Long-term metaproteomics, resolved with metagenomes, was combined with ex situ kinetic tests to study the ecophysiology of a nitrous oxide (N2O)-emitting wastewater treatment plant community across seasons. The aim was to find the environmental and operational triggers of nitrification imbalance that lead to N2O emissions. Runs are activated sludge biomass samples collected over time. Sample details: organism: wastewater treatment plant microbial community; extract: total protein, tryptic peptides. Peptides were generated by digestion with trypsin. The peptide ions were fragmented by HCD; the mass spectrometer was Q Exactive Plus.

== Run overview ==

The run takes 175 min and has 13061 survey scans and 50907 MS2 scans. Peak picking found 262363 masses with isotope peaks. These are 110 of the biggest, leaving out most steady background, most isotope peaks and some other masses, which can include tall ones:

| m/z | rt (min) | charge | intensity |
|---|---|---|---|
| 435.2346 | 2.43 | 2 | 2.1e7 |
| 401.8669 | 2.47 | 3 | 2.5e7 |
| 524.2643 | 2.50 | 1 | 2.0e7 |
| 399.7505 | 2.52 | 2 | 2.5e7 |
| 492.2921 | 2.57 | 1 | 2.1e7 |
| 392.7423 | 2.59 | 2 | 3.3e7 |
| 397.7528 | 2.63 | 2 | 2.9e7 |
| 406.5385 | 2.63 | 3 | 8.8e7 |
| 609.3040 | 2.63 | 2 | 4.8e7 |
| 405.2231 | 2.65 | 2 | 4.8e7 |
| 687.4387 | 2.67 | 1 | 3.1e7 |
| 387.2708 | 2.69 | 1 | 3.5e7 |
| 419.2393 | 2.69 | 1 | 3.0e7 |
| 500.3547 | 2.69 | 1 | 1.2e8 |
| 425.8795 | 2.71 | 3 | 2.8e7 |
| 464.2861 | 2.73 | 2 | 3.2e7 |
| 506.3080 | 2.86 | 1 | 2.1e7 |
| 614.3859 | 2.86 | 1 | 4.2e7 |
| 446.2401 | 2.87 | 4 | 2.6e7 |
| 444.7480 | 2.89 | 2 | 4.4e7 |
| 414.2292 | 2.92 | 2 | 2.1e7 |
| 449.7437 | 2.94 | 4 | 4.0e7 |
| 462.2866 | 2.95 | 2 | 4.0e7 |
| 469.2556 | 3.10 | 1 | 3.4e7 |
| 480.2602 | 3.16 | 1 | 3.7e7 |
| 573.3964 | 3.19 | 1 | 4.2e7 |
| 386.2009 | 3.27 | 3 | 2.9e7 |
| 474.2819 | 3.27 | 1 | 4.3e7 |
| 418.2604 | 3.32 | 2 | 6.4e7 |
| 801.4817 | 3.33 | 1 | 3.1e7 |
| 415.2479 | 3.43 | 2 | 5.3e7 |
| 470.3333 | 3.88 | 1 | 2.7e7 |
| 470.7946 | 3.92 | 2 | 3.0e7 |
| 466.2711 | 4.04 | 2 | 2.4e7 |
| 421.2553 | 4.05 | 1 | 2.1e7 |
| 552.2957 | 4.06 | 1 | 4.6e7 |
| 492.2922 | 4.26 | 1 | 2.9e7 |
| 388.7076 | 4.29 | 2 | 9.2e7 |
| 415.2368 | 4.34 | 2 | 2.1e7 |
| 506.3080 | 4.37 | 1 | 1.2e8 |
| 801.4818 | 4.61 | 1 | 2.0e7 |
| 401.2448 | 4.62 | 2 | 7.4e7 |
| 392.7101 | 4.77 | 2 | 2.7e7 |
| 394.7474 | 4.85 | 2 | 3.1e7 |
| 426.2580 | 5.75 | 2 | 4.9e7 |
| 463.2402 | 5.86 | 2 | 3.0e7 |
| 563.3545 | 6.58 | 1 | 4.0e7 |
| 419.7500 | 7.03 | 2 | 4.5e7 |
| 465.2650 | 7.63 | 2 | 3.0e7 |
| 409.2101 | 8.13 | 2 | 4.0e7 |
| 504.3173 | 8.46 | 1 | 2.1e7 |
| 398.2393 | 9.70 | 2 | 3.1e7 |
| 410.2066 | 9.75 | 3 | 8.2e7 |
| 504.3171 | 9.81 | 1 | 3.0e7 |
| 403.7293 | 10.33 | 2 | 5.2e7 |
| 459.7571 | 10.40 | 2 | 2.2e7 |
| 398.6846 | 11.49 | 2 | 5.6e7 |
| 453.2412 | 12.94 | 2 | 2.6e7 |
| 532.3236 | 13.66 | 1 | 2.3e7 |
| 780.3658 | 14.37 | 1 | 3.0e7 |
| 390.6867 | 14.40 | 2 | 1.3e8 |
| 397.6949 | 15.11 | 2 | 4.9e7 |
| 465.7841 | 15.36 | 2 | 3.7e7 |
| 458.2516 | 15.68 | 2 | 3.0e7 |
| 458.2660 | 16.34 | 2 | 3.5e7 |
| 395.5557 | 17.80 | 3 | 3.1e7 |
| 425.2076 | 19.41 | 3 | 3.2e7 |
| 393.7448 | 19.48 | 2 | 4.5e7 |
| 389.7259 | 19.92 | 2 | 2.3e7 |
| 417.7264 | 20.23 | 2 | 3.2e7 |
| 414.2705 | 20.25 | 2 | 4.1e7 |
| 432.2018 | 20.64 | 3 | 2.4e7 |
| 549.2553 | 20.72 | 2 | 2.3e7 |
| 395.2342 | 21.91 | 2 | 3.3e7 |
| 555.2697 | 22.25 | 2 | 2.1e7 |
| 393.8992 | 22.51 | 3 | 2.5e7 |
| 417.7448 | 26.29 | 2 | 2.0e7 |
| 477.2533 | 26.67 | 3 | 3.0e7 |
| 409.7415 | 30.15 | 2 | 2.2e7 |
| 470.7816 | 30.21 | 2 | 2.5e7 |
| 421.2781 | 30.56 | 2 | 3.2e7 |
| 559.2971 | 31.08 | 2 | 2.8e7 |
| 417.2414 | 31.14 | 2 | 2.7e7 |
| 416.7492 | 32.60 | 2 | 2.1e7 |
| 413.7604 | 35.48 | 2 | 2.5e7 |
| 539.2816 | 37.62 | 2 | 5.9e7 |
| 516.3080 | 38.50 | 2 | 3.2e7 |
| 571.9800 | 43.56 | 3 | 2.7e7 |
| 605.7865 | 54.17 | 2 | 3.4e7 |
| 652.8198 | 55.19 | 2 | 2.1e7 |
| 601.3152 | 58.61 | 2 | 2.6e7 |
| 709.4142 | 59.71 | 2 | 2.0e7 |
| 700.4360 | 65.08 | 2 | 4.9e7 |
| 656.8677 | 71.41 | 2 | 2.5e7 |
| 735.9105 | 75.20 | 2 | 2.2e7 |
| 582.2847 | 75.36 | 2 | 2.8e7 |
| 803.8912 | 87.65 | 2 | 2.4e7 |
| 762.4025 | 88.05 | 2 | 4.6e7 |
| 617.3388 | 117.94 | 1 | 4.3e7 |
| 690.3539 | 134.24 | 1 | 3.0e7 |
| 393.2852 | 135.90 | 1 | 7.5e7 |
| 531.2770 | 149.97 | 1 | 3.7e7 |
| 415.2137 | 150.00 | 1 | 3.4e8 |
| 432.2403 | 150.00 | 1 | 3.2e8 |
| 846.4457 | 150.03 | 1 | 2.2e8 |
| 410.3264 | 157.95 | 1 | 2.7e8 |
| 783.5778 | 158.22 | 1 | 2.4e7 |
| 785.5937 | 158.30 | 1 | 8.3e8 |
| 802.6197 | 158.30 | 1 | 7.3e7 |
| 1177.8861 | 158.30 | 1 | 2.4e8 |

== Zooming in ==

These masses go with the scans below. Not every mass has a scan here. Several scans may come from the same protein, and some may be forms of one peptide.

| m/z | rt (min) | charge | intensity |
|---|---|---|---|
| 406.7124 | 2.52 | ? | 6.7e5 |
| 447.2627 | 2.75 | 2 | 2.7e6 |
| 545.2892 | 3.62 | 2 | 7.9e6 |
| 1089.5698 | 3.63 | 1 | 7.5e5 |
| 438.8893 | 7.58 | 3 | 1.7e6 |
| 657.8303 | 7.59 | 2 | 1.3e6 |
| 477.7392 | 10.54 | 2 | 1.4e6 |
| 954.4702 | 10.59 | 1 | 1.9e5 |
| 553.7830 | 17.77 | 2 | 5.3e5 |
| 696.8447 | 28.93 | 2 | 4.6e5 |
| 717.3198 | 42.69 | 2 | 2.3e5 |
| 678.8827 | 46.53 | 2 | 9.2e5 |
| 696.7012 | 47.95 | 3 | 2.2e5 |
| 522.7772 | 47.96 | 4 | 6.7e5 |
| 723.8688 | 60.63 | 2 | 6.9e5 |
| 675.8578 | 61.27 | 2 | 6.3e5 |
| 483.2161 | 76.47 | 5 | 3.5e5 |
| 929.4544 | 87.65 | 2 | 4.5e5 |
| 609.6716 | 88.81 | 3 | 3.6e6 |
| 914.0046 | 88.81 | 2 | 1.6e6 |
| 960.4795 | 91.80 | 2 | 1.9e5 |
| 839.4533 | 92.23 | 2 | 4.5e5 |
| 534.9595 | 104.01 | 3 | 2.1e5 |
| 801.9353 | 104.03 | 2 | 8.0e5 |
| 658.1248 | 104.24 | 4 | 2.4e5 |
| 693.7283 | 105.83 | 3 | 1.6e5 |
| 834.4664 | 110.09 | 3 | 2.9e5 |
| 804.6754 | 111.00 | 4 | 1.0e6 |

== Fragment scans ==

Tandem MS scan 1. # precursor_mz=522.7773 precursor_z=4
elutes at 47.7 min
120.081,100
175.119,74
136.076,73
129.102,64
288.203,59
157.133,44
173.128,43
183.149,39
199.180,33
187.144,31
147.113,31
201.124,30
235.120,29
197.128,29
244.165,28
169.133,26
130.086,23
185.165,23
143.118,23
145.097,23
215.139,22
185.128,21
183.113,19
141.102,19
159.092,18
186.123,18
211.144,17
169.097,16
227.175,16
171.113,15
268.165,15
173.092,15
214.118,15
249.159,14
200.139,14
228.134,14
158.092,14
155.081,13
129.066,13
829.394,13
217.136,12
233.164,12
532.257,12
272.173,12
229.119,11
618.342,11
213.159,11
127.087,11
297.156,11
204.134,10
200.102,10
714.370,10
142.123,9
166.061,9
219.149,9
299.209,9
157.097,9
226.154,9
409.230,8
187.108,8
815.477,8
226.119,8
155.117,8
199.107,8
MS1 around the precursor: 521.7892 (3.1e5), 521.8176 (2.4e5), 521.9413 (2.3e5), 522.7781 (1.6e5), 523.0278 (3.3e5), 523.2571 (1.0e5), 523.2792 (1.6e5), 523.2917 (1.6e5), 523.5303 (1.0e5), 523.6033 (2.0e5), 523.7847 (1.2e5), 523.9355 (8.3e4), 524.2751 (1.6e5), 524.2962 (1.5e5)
Interpretation: ITAITDVTPIPHN[Deamidated]GC[Carbamidomethyl]RPPK, good
Protein: Small ribosomal subunit protein uS11 (rpsK, A0A080M0I2, Candidatus Accumulibacter)
Labelled peaks: y1 147.113 | y2 244.165 | y3^2 171.113 | y4^2 249.159 | y6 714.370 | y7 829.394 | y9^2 532.257 | b2 215.139 | y1-18 129.102 | y1-17 130.086 | y2-18 226.154 | b2-18 197.128 | b3-18 268.165 | a2 187.144

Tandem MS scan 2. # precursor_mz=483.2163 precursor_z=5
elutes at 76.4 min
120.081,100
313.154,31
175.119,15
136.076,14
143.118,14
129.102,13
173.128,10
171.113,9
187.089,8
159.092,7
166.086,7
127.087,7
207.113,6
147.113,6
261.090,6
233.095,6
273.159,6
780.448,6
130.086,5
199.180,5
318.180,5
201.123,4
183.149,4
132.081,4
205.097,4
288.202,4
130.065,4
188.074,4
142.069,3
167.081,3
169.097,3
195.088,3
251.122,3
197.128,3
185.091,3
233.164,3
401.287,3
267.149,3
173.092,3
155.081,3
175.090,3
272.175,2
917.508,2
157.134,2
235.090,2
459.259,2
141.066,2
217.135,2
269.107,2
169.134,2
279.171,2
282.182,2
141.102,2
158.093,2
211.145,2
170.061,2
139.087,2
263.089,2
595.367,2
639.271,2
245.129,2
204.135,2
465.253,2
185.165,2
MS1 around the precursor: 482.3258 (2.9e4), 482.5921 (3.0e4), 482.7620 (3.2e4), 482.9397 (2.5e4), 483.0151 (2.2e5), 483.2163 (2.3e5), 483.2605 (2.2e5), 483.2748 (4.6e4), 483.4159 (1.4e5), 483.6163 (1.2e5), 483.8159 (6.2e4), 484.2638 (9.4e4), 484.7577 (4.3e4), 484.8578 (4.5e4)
Interpretation: GQHGMGAAMMEMMMHGGAGHLIR as its M+1 isotope, good
Protein: Periplasmic heavy metal sensor (NIDE3404, D8PIK3, Nitrospira defluvii)
Labelled peaks: y1 175.119 | y2 288.202 | y3 401.287 | y5 595.367 | y8 780.448 | y9 917.508 | y9^2 459.259 | b7 639.271 | a2 158.093

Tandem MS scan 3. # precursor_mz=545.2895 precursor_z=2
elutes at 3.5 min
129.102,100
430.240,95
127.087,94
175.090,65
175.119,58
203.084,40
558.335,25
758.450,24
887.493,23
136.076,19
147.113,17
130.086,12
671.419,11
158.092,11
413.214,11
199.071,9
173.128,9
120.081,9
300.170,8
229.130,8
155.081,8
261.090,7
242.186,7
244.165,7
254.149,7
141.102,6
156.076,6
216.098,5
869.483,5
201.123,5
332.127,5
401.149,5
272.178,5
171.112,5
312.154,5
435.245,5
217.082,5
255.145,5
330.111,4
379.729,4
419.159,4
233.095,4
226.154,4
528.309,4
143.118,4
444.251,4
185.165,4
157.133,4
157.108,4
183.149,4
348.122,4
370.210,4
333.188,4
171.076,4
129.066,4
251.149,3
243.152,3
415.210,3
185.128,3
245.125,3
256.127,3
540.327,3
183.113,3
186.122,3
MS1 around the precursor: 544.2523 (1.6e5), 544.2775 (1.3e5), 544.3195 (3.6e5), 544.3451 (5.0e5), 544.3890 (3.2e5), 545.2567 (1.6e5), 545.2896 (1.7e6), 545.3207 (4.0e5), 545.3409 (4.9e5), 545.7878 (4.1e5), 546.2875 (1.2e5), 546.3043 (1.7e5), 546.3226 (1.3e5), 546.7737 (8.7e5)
Interpretation: AMESLKPGTR, firm
Protein: Cytochrome c554 and c-prime (SAMN05216334_1552, A0A1H5YHA5, Nitrosomonas ureae)
Labelled peaks: y1 175.119 | y3 333.188 | y4 430.240 | y5 558.335 | y6 671.419 | y7 758.450 | y7^2 379.729 | y8 887.493 | y8^2 444.251 | b2 203.084 | b3 332.127 | b4 419.159 | y1-18 157.108 | y1-17 158.092 | y4-17 413.214 | y5-18 540.327 | y8-18 869.483 | y8-18^2 435.245 | b4-18 401.149 | a2 175.090 | internal-PG-28 127.087 | internal-PG 155.081 | internal-SL-28 173.128 | internal-SL-18 183.113 | internal-ES-18 199.071 | internal-SL 201.123 | internal-ES 217.082 | internal-KP 226.154 | internal-ME-28 233.095 | internal-LK 242.186 | internal-PGT 256.127 | internal-ME 261.090 | internal-MES-18 330.111 | internal-MES 348.122

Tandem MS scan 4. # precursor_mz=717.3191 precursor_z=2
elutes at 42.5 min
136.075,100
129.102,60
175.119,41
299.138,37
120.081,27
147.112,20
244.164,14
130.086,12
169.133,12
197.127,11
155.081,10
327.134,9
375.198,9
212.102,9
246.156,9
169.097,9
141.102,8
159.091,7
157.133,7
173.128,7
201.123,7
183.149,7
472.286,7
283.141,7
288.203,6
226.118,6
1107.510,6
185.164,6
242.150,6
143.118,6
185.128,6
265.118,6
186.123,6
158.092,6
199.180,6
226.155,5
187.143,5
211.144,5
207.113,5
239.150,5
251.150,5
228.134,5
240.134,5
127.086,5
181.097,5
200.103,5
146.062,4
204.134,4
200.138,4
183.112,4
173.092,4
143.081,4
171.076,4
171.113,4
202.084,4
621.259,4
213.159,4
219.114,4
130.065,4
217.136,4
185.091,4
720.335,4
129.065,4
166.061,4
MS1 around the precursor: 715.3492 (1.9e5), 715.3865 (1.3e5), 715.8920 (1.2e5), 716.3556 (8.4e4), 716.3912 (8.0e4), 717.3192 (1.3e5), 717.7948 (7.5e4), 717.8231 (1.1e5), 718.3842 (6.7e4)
Interpretation: YYASTQVMDEAR, good
Protein: Ferritin-like domain-containing protein (IPN02_18885, A0A936NH85, Candidatus Neomicrothrix)
Labelled peaks: y1 175.119 | y2 246.156 | y3 375.198 | y5 621.259 | y6 720.335 | y10 1107.510 | b2 327.134 | y1-17 158.092 | a2 299.138 | immonium Y 136.075

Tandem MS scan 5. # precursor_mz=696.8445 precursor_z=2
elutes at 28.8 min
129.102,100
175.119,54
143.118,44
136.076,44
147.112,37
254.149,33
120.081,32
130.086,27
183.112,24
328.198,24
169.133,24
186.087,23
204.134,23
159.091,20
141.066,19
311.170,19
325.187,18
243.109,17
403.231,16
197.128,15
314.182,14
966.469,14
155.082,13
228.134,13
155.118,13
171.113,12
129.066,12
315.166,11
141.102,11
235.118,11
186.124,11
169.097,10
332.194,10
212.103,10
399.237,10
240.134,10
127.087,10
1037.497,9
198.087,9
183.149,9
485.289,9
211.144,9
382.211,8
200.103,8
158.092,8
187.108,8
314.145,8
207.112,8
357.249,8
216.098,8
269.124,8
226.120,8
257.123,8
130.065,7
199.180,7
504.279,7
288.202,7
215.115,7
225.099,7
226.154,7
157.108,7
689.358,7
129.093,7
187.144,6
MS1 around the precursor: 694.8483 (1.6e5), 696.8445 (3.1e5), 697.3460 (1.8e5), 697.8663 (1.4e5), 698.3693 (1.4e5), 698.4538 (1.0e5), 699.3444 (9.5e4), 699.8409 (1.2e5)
Interpretation: GLGGAAGGYANTAQGK, firm
Protein: Peptidoglycan-binding protein (E4Q23_15575, A0ABX1TXY1, Candidatus Accumulibacter)
Labelled peaks: y1 147.112 | y2 204.134 | y3 332.194 | y4 403.231 | y5 504.279 | y7 689.358 | y10 966.469 | y11 1037.497 | b2 171.113 | b3 228.134 | y1-18 129.102 | y1-17 130.086 | y2-18 186.124 | y2-17 187.108 | y3-18 314.182 | y3-17 315.166 | a2 143.118 | internal-GGA 186.087 | internal-GAA 200.103 | internal-AQG 257.123 | immonium Y 136.076

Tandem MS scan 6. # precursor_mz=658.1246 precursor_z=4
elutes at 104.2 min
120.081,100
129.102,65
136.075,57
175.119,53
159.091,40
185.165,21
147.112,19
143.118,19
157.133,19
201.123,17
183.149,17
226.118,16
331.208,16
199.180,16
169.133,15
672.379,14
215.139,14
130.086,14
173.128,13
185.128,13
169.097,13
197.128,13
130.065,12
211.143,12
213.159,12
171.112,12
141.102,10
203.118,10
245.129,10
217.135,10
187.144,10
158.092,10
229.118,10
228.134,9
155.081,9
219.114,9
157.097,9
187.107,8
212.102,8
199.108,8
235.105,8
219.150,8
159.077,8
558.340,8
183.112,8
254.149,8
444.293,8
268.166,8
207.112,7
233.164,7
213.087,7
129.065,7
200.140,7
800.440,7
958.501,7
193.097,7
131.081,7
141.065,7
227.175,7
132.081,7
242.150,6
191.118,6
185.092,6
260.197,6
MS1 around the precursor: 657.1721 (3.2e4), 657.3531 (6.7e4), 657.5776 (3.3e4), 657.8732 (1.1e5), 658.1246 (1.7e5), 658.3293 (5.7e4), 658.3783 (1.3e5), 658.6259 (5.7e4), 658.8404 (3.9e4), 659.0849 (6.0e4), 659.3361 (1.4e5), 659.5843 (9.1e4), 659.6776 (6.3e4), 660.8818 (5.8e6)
Interpretation: KLVEEDKVFALVSVLGTQNNLGVR as its M+1 isotope, good
Protein: Leucine-binding protein domain-containing protein (BN381_130109, R4YZU0, Candidatus Neomicrothrix)
Labelled peaks: y1 175.119 | y3 331.208 | y4 444.293 | y5 558.340 | y6 672.379 | y7 800.440 | y9 958.501 | y1-17 158.092 | immonium F 120.081

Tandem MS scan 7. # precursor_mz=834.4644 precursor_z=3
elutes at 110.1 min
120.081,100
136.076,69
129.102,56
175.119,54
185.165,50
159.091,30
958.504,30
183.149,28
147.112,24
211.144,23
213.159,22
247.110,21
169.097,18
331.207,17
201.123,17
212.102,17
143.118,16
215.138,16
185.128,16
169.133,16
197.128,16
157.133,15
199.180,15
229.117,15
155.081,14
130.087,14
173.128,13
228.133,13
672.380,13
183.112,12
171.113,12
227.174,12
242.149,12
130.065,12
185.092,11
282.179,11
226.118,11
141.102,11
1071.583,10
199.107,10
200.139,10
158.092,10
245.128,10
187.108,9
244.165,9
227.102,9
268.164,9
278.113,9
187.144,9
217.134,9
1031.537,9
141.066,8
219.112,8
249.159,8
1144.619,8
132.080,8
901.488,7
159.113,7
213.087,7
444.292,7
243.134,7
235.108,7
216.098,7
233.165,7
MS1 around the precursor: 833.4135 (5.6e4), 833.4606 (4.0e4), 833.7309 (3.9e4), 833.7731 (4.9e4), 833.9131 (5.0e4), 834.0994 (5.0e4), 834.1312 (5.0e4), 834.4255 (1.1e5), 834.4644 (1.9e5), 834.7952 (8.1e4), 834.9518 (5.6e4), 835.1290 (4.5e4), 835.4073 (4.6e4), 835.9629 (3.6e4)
Interpretation: LVEEDKVFALVSVLGTQNNLGVR as its M+1 isotope, good
Protein: Leucine-binding protein domain-containing protein (BN381_130109, R4YZU0, Candidatus Neomicrothrix)
Labelled peaks: y1 175.119 | y3 331.207 | y4 444.292 | y6 672.380 | y8 901.488 | y9 958.504 | y10 1071.583 | b2 213.159 | b9 1031.537 | b10 1144.619 | y1-17 158.092 | a2 185.165 | immonium F 120.081

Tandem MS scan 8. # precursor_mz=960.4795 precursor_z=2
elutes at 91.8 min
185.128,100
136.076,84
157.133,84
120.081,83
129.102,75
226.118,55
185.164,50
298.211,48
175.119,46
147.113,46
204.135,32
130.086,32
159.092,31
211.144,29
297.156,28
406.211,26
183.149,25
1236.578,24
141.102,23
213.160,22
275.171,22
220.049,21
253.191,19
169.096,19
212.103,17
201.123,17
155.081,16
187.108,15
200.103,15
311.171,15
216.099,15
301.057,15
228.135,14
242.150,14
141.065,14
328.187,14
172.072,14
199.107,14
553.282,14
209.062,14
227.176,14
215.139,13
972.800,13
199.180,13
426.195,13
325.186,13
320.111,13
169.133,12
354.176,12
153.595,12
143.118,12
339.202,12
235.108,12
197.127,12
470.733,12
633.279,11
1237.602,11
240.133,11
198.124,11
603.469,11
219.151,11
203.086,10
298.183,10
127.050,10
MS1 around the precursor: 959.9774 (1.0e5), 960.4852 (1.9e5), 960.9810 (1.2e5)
Interpretation: AILVDGNPQAGMQAFMAGK as its M+1 isotope, good
Protein: SCP2 domain-containing protein (BN381_10089, R4YVQ5, Candidatus Neomicrothrix)
Labelled peaks: y1 147.113 | y2 204.135 | y3 275.171 | y4 406.211 | y5 553.282 | y12 1236.578 | b2 185.128 | b3 298.211 | y1-18 129.102 | y1-17 130.086 | y2-17 187.108 | a2 157.133 | internal-PQA 297.156 | internal-LVD 328.187 | internal-PQAG 354.176 | immonium F 120.081

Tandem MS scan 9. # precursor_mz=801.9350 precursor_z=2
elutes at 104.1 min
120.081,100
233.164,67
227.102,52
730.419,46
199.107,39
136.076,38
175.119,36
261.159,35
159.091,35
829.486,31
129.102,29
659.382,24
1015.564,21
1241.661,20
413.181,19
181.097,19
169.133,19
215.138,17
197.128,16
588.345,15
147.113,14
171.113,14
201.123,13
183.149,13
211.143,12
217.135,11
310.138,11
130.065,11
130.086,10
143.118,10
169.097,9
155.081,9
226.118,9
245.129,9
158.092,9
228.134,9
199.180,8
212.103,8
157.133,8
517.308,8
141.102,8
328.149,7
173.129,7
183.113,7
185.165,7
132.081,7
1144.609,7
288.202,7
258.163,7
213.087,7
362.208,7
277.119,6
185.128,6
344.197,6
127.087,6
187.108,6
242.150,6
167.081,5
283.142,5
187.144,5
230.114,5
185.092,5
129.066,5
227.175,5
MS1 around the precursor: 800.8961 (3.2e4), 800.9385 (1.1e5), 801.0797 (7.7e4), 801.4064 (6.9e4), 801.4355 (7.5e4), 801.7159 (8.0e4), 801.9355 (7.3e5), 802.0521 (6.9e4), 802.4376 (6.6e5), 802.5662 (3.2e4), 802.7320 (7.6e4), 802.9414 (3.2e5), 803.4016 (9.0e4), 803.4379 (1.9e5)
Interpretation: FLTPEWVAAATQLR, firm
Protein: SCP2 domain-containing protein (BN381_10089, R4YVQ5, Candidatus Neomicrothrix)
Labelled peaks: y1 175.119 | y2 288.202 | y4 517.308 | y5 588.345 | y6 659.382 | y7 730.419 | y8 829.486 | y9 1015.564 | y10 1144.609 | y11 1241.661 | b2 261.159 | b3 362.208 | y1-17 158.092 | b3-18 344.197 | a2 233.164 | internal-VA-28 143.118 | internal-VA 171.113 | internal-TP-18 181.097 | internal-LT-28 187.144 | internal-LT-18 197.128 | internal-TP 199.107 | internal-TQ-18 212.103 | internal-LT 215.138 | internal-PE 227.102 | internal-TQ 230.114 | internal-QL 242.150 | internal-TPE-18 310.138 | internal-TPE 328.149 | internal-PEW 413.181 | immonium F 120.081 | immonium W 159.091

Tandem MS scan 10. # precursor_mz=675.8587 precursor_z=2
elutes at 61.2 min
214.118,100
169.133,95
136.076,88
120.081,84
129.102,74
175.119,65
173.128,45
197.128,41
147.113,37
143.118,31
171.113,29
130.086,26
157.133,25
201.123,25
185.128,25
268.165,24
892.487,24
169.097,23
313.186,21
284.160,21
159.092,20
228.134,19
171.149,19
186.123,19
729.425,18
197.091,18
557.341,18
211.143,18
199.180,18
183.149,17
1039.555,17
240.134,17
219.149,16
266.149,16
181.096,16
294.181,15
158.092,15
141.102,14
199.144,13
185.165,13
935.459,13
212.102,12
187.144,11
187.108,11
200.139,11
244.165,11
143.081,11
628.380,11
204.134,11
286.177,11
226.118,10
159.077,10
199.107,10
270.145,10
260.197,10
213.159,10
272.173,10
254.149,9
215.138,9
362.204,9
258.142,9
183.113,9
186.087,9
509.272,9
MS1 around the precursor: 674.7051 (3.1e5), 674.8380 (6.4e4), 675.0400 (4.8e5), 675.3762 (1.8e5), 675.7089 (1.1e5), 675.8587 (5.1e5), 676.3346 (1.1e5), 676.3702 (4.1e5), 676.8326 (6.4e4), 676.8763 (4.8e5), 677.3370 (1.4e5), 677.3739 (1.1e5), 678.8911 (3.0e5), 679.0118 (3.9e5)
Interpretation: PVSLMVNTFGTGK, firm
Protein: S-adenosylmethionine synthase (metK, A0ABX1TWS1, Candidatus Accumulibacter)
Labelled peaks: y1 147.113 | y2 204.134 | y4 362.204 | y5 509.272 | b2 197.128 | b3 284.160 | y1-18 129.102 | y1-17 130.086 | y2-18 186.123 | y2-17 187.108 | b3-18 266.149 | a2 169.133 | immonium F 120.081

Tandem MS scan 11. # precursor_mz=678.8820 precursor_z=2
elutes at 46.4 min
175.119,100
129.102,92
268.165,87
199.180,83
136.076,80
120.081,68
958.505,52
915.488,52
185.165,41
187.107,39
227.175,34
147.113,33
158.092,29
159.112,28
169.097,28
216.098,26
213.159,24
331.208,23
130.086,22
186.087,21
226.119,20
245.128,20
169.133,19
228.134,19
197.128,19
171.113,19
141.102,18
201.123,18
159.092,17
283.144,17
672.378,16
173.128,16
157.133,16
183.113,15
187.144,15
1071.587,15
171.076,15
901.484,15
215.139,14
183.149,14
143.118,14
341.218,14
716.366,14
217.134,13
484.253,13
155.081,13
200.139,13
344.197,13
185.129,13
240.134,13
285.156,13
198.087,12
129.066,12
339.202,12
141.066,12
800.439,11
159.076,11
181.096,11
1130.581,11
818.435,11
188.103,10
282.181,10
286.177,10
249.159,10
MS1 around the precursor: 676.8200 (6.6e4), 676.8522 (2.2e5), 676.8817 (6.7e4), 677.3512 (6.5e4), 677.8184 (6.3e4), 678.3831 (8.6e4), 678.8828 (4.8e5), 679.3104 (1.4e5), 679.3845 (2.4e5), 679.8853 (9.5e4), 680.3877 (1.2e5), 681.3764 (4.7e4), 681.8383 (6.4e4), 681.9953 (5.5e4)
Interpretation: VSVLGTQNNLGVR, firm
Protein: Leucine-binding protein domain-containing protein (BN381_130109, R4YZU0, Candidatus Neomicrothrix)
Labelled peaks: y1 175.119 | y3 331.208 | y6 672.378 | y7 800.439 | y8 901.484 | y9 958.505 | y10 1071.587 | b2 187.107 | b3 286.177 | y1-17 158.092 | b2-18 169.097 | b3-18 268.165 | a2 159.112 | internal-NLG 285.156

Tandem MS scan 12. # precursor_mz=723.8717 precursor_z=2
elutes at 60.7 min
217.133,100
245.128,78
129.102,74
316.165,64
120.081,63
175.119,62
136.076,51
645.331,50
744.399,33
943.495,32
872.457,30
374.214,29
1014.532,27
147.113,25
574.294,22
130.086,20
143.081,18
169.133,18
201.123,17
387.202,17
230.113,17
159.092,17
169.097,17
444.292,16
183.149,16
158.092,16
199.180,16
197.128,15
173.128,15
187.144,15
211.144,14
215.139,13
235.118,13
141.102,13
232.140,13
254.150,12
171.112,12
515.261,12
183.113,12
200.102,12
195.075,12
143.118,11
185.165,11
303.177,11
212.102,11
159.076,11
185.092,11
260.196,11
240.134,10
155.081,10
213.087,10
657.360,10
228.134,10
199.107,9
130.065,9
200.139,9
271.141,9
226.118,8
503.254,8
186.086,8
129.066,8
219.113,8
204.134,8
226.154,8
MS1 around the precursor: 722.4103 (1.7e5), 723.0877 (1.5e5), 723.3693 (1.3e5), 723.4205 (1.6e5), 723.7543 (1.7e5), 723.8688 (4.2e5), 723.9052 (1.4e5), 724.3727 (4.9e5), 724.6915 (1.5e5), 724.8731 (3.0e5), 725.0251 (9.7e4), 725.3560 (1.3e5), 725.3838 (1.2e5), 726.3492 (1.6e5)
Interpretation: STPFAAQVAAEAAGR, firm
Protein: Small ribosomal subunit protein uS11 (rpsK, A0A080M0I2, Candidatus Accumulibacter)
Labelled peaks: y1 175.119 | y2 232.140 | y3 303.177 | y4 374.214 | y5 503.254 | y6 574.294 | y7 645.331 | y8 744.399 | y9 872.457 | y10 943.495 | y11 1014.532 | y1-17 158.092 | internal-AAG 200.102 | internal-AAQ 271.141 | internal-PFA 316.165 | internal-PFAA 387.202 | internal-PFAAQ 515.261 | immonium F 120.081

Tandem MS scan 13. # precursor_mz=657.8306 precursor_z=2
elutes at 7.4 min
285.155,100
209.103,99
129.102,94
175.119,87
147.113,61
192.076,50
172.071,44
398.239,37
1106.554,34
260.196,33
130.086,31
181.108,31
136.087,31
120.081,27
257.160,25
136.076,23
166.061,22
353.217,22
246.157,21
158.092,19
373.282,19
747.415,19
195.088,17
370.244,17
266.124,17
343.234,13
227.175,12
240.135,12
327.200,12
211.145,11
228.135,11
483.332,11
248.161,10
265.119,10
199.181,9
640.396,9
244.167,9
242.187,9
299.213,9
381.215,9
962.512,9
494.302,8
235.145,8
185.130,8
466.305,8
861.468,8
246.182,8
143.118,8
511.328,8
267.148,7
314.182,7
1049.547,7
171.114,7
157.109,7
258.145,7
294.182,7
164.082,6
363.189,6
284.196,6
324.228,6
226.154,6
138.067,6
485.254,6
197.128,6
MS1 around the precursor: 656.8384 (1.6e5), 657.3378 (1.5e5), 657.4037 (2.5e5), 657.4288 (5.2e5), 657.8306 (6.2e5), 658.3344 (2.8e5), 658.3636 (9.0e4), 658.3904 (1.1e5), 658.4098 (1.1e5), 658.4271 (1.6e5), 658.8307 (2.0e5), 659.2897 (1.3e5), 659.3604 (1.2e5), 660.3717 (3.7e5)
Interpretation: AHGSTNPYNVVR, firm
Protein: Small ribosomal subunit protein uS5 (rpsE, A0A6A7RX52, Candidatus Accumulibacter)
Labelled peaks: y1 175.119 | y6 747.415 | y7 861.468 | y8 962.512 | y9 1049.547 | y10 1106.554 | b2 209.103 | b3 266.124 | y1-18 157.109 | y1-17 158.092 | y2-17 257.160 | a2 181.108 | immonium Y 136.076

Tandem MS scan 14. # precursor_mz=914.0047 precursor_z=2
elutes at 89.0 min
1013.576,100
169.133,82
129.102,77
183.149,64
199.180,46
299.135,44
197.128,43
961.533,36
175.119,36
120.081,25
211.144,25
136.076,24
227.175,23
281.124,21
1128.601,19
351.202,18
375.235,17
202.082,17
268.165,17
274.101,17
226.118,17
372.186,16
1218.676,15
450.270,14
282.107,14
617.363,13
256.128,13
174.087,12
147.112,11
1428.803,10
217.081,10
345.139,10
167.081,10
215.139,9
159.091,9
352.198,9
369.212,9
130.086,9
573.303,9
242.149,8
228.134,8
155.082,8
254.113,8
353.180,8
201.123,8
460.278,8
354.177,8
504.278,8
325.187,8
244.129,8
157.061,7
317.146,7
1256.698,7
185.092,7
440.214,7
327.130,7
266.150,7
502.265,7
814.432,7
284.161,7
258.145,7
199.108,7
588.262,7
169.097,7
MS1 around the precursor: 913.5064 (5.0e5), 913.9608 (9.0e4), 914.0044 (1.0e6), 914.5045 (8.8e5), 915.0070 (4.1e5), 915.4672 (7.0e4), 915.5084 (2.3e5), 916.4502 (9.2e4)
Interpretation: LITDGAKDPWLLESLR, firm
Protein: Leucine-binding protein domain-containing protein (BN381_130109, R4YZU0, Candidatus Neomicrothrix)
Labelled peaks: y1 175.119 | y3 375.235 | y4 504.278 | y5 617.363 | y8 1013.576 | y9 1128.601 | y10 1256.698 | b2 227.175 | b8 814.432 | a2 199.180 | internal-TDG 274.101 | internal-TDGA 345.139 | internal-DGAK 372.186 | immonium W 159.091

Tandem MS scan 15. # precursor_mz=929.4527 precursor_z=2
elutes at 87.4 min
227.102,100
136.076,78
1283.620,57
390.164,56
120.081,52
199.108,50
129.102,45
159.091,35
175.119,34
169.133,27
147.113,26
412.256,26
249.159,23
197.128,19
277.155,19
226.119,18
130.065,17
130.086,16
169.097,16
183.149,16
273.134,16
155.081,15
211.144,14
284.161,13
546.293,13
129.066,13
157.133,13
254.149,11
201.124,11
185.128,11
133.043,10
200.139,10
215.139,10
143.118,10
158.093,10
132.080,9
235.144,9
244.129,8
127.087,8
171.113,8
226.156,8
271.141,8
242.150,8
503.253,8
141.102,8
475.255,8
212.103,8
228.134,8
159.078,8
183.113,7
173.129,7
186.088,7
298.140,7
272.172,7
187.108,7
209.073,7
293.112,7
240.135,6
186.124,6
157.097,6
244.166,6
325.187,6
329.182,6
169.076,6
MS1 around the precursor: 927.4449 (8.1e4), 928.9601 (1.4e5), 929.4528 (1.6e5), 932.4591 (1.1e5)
Interpretation: PEYLAPGVYVEETSFR as its M+1 isotope, speculative
Protein: Phage tail sheath family protein (E4Q23_10485, A0ABX1TV97, Candidatus Accumulibacter), if the peptide is right
Labelled peaks: y1 175.119 | y11 1283.620 | b2 227.102 | b3 390.164 | b4 503.253 | y1-17 158.093 | a2 199.108 | a4 475.255 | internal-APG 226.119 | internal-PGV 254.149 | internal-APGV 325.187 | immonium F 120.081 | immonium Y 136.076

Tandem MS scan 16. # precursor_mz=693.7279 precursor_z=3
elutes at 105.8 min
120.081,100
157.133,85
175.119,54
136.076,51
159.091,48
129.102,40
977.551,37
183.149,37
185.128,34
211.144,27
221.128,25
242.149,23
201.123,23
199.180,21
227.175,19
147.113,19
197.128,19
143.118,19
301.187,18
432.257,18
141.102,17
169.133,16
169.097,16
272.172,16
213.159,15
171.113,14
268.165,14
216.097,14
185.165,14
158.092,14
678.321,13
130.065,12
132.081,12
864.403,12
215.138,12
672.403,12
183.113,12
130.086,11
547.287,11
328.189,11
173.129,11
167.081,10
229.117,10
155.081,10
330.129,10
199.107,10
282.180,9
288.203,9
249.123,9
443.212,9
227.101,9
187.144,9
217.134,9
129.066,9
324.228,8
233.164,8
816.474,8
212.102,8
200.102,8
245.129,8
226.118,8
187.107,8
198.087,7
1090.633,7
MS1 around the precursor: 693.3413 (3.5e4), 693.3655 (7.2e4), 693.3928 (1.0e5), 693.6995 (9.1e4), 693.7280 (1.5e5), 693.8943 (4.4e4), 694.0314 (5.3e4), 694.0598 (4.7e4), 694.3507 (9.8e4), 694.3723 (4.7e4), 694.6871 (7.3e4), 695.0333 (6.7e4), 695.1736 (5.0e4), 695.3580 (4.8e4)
Interpretation: ALTFDDVLLIPAHSTVLPR as its M+1 isotope, fair
Protein: Inosine-5'-monophosphate dehydrogenase (guaB, A0A1H2E0X0, Nitrosomonas ureae), if the peptide is right
Labelled peaks: y1 175.119 | y2 272.172 | y6 672.403 | y9 977.551 | y10 1090.633 | b2 185.128 | y1-17 158.092 | y6-17^2 328.189 | b3-18 268.165 | a2 157.133 | internal-IPA 282.180 | internal-LIP 324.228 | internal-DDV 330.129 | internal-DDVL 443.212 | immonium F 120.081

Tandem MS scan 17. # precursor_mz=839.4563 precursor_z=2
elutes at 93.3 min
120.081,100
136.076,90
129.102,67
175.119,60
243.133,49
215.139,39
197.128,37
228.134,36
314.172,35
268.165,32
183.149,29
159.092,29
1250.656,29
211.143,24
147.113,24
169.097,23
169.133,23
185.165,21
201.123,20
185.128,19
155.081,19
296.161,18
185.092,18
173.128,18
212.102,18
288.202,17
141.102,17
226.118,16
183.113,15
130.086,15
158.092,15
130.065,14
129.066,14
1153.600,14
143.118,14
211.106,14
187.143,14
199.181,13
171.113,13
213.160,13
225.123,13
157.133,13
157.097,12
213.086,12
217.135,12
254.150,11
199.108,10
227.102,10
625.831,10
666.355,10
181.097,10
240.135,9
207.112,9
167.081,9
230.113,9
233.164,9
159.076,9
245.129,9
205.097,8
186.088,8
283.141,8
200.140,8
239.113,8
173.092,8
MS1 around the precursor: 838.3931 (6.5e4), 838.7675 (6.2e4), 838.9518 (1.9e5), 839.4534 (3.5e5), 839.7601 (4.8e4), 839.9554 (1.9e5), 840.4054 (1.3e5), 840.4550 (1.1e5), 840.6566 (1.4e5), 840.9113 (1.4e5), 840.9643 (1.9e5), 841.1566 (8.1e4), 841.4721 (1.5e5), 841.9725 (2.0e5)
Interpretation: ELALPPSGFVSGIYAR as its M+1 isotope, fair
Protein: Phage tail sheath family protein (E4Q23_10485, A0ABX1TV97, Candidatus Accumulibacter), if the peptide is right
Labelled peaks: y1 175.119 | y6 666.355 | y11 1153.600 | y12 1250.656 | y12^2 625.831 | b2 243.133 | b3 314.172 | y1-17 158.092 | b2-18 225.123 | b3-18 296.161 | a2 215.139 | immonium F 120.081 | immonium Y 136.076

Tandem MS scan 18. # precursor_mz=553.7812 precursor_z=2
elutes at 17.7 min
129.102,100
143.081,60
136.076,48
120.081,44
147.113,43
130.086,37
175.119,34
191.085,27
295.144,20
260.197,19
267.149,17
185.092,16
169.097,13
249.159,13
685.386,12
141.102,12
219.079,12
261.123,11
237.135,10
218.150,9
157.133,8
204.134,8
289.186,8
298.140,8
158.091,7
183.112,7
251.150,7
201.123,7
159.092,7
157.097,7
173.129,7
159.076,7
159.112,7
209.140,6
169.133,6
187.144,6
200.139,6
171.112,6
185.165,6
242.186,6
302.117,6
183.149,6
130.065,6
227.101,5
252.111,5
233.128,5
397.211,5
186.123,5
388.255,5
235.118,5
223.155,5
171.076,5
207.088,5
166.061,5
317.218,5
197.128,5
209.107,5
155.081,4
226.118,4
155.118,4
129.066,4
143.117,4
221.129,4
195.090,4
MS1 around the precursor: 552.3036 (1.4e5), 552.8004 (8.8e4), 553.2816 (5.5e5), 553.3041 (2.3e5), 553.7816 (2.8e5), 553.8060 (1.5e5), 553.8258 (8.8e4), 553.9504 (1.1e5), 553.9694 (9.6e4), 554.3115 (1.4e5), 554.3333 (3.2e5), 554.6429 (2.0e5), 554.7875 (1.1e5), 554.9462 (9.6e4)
Interpretation: SMTTPAEVAAK as its M+1 isotope, good / AM[Oxidation]TTPAEVAAK as its M+1 isotope, speculative
The evidence is split between these peptides.
Protein: Small ribosomal subunit protein uS5 (rpsE, A0A6A7RX52, Candidatus Accumulibacter)
Labelled peaks (first sequence): y1 147.113 | y2 218.150 | y3 289.186 | y4 388.255 | y7 685.386 | b2 219.079 | y1-18 129.102 | y1-17 130.086 | y2-18 200.139 | y2-17 201.123 | b3-18 302.117 | a2 191.085 | internal-PAE 298.140

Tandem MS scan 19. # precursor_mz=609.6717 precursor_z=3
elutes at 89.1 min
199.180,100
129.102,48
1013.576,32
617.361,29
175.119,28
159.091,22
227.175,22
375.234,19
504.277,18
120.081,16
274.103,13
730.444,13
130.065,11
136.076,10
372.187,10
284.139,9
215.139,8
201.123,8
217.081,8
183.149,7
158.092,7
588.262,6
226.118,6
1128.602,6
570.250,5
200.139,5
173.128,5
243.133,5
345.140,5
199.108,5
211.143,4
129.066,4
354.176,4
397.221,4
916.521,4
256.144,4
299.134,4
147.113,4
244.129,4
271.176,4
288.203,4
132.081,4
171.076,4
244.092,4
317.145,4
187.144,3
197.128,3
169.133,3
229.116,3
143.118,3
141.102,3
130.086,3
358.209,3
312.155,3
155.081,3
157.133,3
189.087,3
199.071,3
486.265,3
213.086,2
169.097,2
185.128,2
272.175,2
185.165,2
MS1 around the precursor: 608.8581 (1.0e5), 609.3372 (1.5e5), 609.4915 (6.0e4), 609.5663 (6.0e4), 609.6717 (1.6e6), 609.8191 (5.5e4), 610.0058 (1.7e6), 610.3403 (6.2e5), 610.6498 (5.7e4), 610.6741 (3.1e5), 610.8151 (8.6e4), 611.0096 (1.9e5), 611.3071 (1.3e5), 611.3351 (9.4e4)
The same neutral mass as scan 14, in a different charge state and at about the same time. Shared peaks include that scan's b2, y1, y3, y4, y5, y8 and y9.
Interpretation: LITDGAKDPWLLESLR, firm
Protein: Leucine-binding protein domain-containing protein (BN381_130109, R4YZU0, Candidatus Neomicrothrix)
Labelled peaks: y1 175.119 | y2 288.203 | y3 375.234 | y4 504.277 | y5 617.361 | y6 730.444 | y7 916.521 | y8 1013.576 | y9 1128.602 | b2 227.175 | y1-17 158.092 | y2-17 271.176 | y3-17 358.209 | y4-18 486.265 | y4-17^2 244.129 | a2 199.180 | internal-GA 129.066 | internal-SL-28 173.128 | internal-IT-28 187.144 | internal-TD-28 189.087 | internal-IT-18 197.128 | internal-TD-18 199.071 | internal-AK 200.139 | internal-SL 201.123 | internal-DP 213.086 | internal-IT 215.139 | internal-TD 217.081 | internal-LE 243.133 | internal-DGA 244.092 | internal-PW-28 256.144 | internal-TDG 274.103 | internal-PW 284.139 | internal-TDGA 345.140 | internal-DGAK 372.187 | internal-PWL 397.221 | immonium W 159.091

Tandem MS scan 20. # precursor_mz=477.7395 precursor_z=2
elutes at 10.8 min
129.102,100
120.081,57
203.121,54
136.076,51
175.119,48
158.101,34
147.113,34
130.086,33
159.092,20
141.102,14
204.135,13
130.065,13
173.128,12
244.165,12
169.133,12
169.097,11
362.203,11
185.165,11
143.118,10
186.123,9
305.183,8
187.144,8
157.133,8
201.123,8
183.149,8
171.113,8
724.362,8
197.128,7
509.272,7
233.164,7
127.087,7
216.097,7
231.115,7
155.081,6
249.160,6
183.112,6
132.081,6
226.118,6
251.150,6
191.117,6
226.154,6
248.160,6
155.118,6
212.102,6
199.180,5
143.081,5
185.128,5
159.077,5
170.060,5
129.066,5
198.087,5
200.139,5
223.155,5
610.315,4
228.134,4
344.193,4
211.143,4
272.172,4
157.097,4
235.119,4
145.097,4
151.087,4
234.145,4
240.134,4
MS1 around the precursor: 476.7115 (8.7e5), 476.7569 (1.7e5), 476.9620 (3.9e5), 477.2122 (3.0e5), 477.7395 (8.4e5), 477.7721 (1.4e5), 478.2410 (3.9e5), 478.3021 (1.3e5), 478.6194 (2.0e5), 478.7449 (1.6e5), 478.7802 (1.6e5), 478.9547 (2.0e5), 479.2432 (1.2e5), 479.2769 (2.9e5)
Against scan 10, the neutral mass is about 396.24 Da lighter. Shared peaks include scan 10's y1, y2, y4 and y5.
Interpretation: MVNTFGTGK, firm
Protein: S-adenosylmethionine synthase (metK, A0ABX1TWS1, Candidatus Accumulibacter)
Labelled peaks: y1 147.113 | y2 204.135 | y3 305.183 | y4 362.203 | y5 509.272 | y6 610.315 | y7 724.362 | b2 231.115 | y1-18 129.102 | y1-17 130.086 | y2-18 186.123 | y4-18 344.193 | a2 203.121 | internal-GTG-18 198.087 | internal-GTG 216.097 | immonium F 120.081

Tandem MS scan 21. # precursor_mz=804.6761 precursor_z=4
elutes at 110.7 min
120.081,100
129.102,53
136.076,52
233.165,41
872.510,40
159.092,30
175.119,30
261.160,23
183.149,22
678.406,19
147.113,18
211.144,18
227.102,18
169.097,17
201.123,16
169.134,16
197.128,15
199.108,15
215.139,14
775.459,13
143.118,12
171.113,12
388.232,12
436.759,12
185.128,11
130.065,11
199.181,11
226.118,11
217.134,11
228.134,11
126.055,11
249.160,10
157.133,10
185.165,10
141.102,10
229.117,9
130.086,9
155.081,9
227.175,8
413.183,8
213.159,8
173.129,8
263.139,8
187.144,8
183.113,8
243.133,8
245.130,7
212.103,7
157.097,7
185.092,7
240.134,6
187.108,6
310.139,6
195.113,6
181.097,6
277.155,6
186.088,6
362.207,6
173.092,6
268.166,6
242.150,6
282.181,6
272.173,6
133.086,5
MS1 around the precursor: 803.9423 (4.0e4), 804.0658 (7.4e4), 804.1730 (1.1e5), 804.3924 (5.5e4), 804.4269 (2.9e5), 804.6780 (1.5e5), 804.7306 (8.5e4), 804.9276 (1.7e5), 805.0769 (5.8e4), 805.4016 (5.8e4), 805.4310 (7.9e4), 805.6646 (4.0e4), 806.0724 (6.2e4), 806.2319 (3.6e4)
Interpretation: FLTPEWVAAATQLREDLGDEVPPPAHVVR as its M+2 isotope, tentative
Protein: SCP2 domain-containing protein (BN381_10089, R4YVQ5, Candidatus Neomicrothrix), if the peptide is right
Labelled peaks: y1 175.119 | y6 678.406 | y7 775.459 | y7^2 388.232 | y8 872.510 | y8^2 436.759 | b2 261.160 | b3 362.207 | a2 233.165 | internal-VAA 242.150 | internal-PEW 413.183 | immonium F 120.081 | immonium W 159.092

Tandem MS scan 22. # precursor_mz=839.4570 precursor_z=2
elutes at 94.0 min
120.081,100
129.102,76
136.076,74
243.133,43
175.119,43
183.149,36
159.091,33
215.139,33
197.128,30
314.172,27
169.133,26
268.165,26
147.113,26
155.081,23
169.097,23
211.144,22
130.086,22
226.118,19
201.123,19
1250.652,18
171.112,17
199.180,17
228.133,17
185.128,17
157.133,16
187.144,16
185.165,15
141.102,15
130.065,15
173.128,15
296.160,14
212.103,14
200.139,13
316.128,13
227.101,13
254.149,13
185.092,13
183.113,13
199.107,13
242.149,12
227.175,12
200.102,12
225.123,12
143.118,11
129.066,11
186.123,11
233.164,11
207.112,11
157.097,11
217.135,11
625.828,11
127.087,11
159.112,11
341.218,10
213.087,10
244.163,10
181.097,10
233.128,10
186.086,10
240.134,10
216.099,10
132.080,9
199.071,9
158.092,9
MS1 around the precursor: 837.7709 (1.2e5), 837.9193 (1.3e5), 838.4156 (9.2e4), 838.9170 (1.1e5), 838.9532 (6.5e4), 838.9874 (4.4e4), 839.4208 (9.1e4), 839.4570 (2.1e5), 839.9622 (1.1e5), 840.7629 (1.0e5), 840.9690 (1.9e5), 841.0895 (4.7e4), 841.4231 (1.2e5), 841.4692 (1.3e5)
Interpretation: ELALPPSGFVSGIYAR as its M+1 isotope, tentative
Protein: Phage tail sheath family protein (E4Q23_10485, A0ABX1TV97, Candidatus Accumulibacter), if the peptide is right
Labelled peaks: y1 175.119 | y12 1250.652 | y12^2 625.828 | b2 243.133 | b3 314.172 | y1-17 158.092 | b2-18 225.123 | b3-18 296.160 | a2 215.139 | immonium F 120.081 | immonium Y 136.076

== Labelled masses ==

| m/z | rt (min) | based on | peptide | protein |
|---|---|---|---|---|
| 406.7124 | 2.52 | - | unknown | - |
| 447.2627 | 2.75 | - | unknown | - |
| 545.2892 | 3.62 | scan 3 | AMESLKPGTR | Cytochrome c554 and c-prime (A0A1H5YHA5) |
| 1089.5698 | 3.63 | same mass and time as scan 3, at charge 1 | AMESLKPGTR | Cytochrome c554 and c-prime (A0A1H5YHA5) |
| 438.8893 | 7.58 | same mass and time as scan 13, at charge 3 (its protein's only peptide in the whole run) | AHGSTNPYNVVR | rpsE (rests on one peptide) |
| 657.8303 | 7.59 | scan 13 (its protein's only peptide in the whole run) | AHGSTNPYNVVR | rpsE (rests on one peptide) |
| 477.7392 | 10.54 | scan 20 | MVNTFGTGK | metK |
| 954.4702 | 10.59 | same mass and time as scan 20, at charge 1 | MVNTFGTGK | metK |
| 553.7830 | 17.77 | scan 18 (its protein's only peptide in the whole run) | SMTTPAEVAAK as its M+1 isotope | rpsE (rests on one peptide) |
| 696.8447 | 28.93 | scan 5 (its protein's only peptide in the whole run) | GLGGAAGGYANTAQGK | Peptidoglycan-binding protein (A0ABX1TXY1) (rests on one peptide) |
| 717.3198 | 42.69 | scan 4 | YYASTQVMDEAR | Ferritin-like domain-containing protein (A0A936NH85) |
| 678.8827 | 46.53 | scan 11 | VSVLGTQNNLGVR | Leucine-binding protein domain-containing protein (R4YZU0) |
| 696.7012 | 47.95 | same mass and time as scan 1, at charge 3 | ITAITDVTPIPHN[Deamidated]GC[Carbamidomethyl]RPPK | rpsK |
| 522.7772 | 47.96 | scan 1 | ITAITDVTPIPHN[Deamidated]GC[Carbamidomethyl]RPPK | rpsK |
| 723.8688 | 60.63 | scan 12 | STPFAAQVAAEAAGR | rpsK |
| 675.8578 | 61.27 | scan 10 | PVSLMVNTFGTGK | metK |
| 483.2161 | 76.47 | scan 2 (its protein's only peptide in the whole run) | GQHGMGAAMMEMMMHGGAGHLIR as its M+1 isotope | Periplasmic heavy metal sensor (D8PIK3) (rests on one peptide) |
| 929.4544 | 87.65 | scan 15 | PEYLAPGVYVEETSFR as its M+1 isotope (only a guess) | Phage tail sheath family protein (A0ABX1TV97), if the peptide is right |
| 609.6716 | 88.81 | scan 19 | LITDGAKDPWLLESLR | Leucine-binding protein domain-containing protein (R4YZU0) |
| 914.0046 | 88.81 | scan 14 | LITDGAKDPWLLESLR | Leucine-binding protein domain-containing protein (R4YZU0) |
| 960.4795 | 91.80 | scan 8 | AILVDGNPQAGMQAFMAGK as its M+1 isotope | SCP2 domain-containing protein (R4YVQ5) |
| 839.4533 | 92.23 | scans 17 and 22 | ELALPPSGFVSGIYAR as its M+1 isotope (uncertain) | Phage tail sheath family protein (A0ABX1TV97), if the peptide is right |
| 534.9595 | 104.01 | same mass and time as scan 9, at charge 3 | FLTPEWVAAATQLR | SCP2 domain-containing protein (R4YVQ5) |
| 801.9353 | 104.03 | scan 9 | FLTPEWVAAATQLR | SCP2 domain-containing protein (R4YVQ5) |
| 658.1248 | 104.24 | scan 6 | KLVEEDKVFALVSVLGTQNNLGVR as its M+1 isotope | Leucine-binding protein domain-containing protein (R4YZU0) |
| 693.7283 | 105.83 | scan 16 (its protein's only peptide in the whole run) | ALTFDDVLLIPAHSTVLPR as its M+1 isotope (uncertain) | guaB, if the peptide is right (rests on one peptide) |
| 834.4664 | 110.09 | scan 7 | LVEEDKVFALVSVLGTQNNLGVR as its M+1 isotope | Leucine-binding protein domain-containing protein (R4YZU0) |
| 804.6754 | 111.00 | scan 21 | FLTPEWVAAATQLREDLGDEVPPPAHVVR as its M+2 isotope (uncertain) | SCP2 domain-containing protein (R4YVQ5), if the peptide is right |

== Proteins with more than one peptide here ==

- Scans 1 and 12: 2 peptides of Small ribosomal subunit protein uS11 (rpsK, A0A080M0I2, Candidatus Accumulibacter). These scans cover residues 60-74 and 109-127 of its 131 residues.
- Scans 6, 7, 11, 14 and 19: 4 peptides of Leucine-binding protein domain-containing protein (BN381_130109, R4YZU0, Candidatus Neomicrothrix). These scans cover residues 135-158 and 405-420 of its 448 residues.
- Scans 8 and 9: 2 peptides of SCP2 domain-containing protein (BN381_10089, R4YVQ5, Candidatus Neomicrothrix). These scans cover residues 6-19 and 85-103 of its 145 residues. Scan 21 may belong here too.
- Scans 10 and 20: 2 peptides of S-adenosylmethionine synthase (metK, A0ABX1TWS1, Candidatus Accumulibacter). These scans cover residues 311-323 of its 388 residues.
- Scans 13 and 18: 2 peptides of Small ribosomal subunit protein uS5 (rpsE, A0A6A7RX52, Candidatus Accumulibacter). These scans cover residues 135-146 and 154-164 of its 174 residues.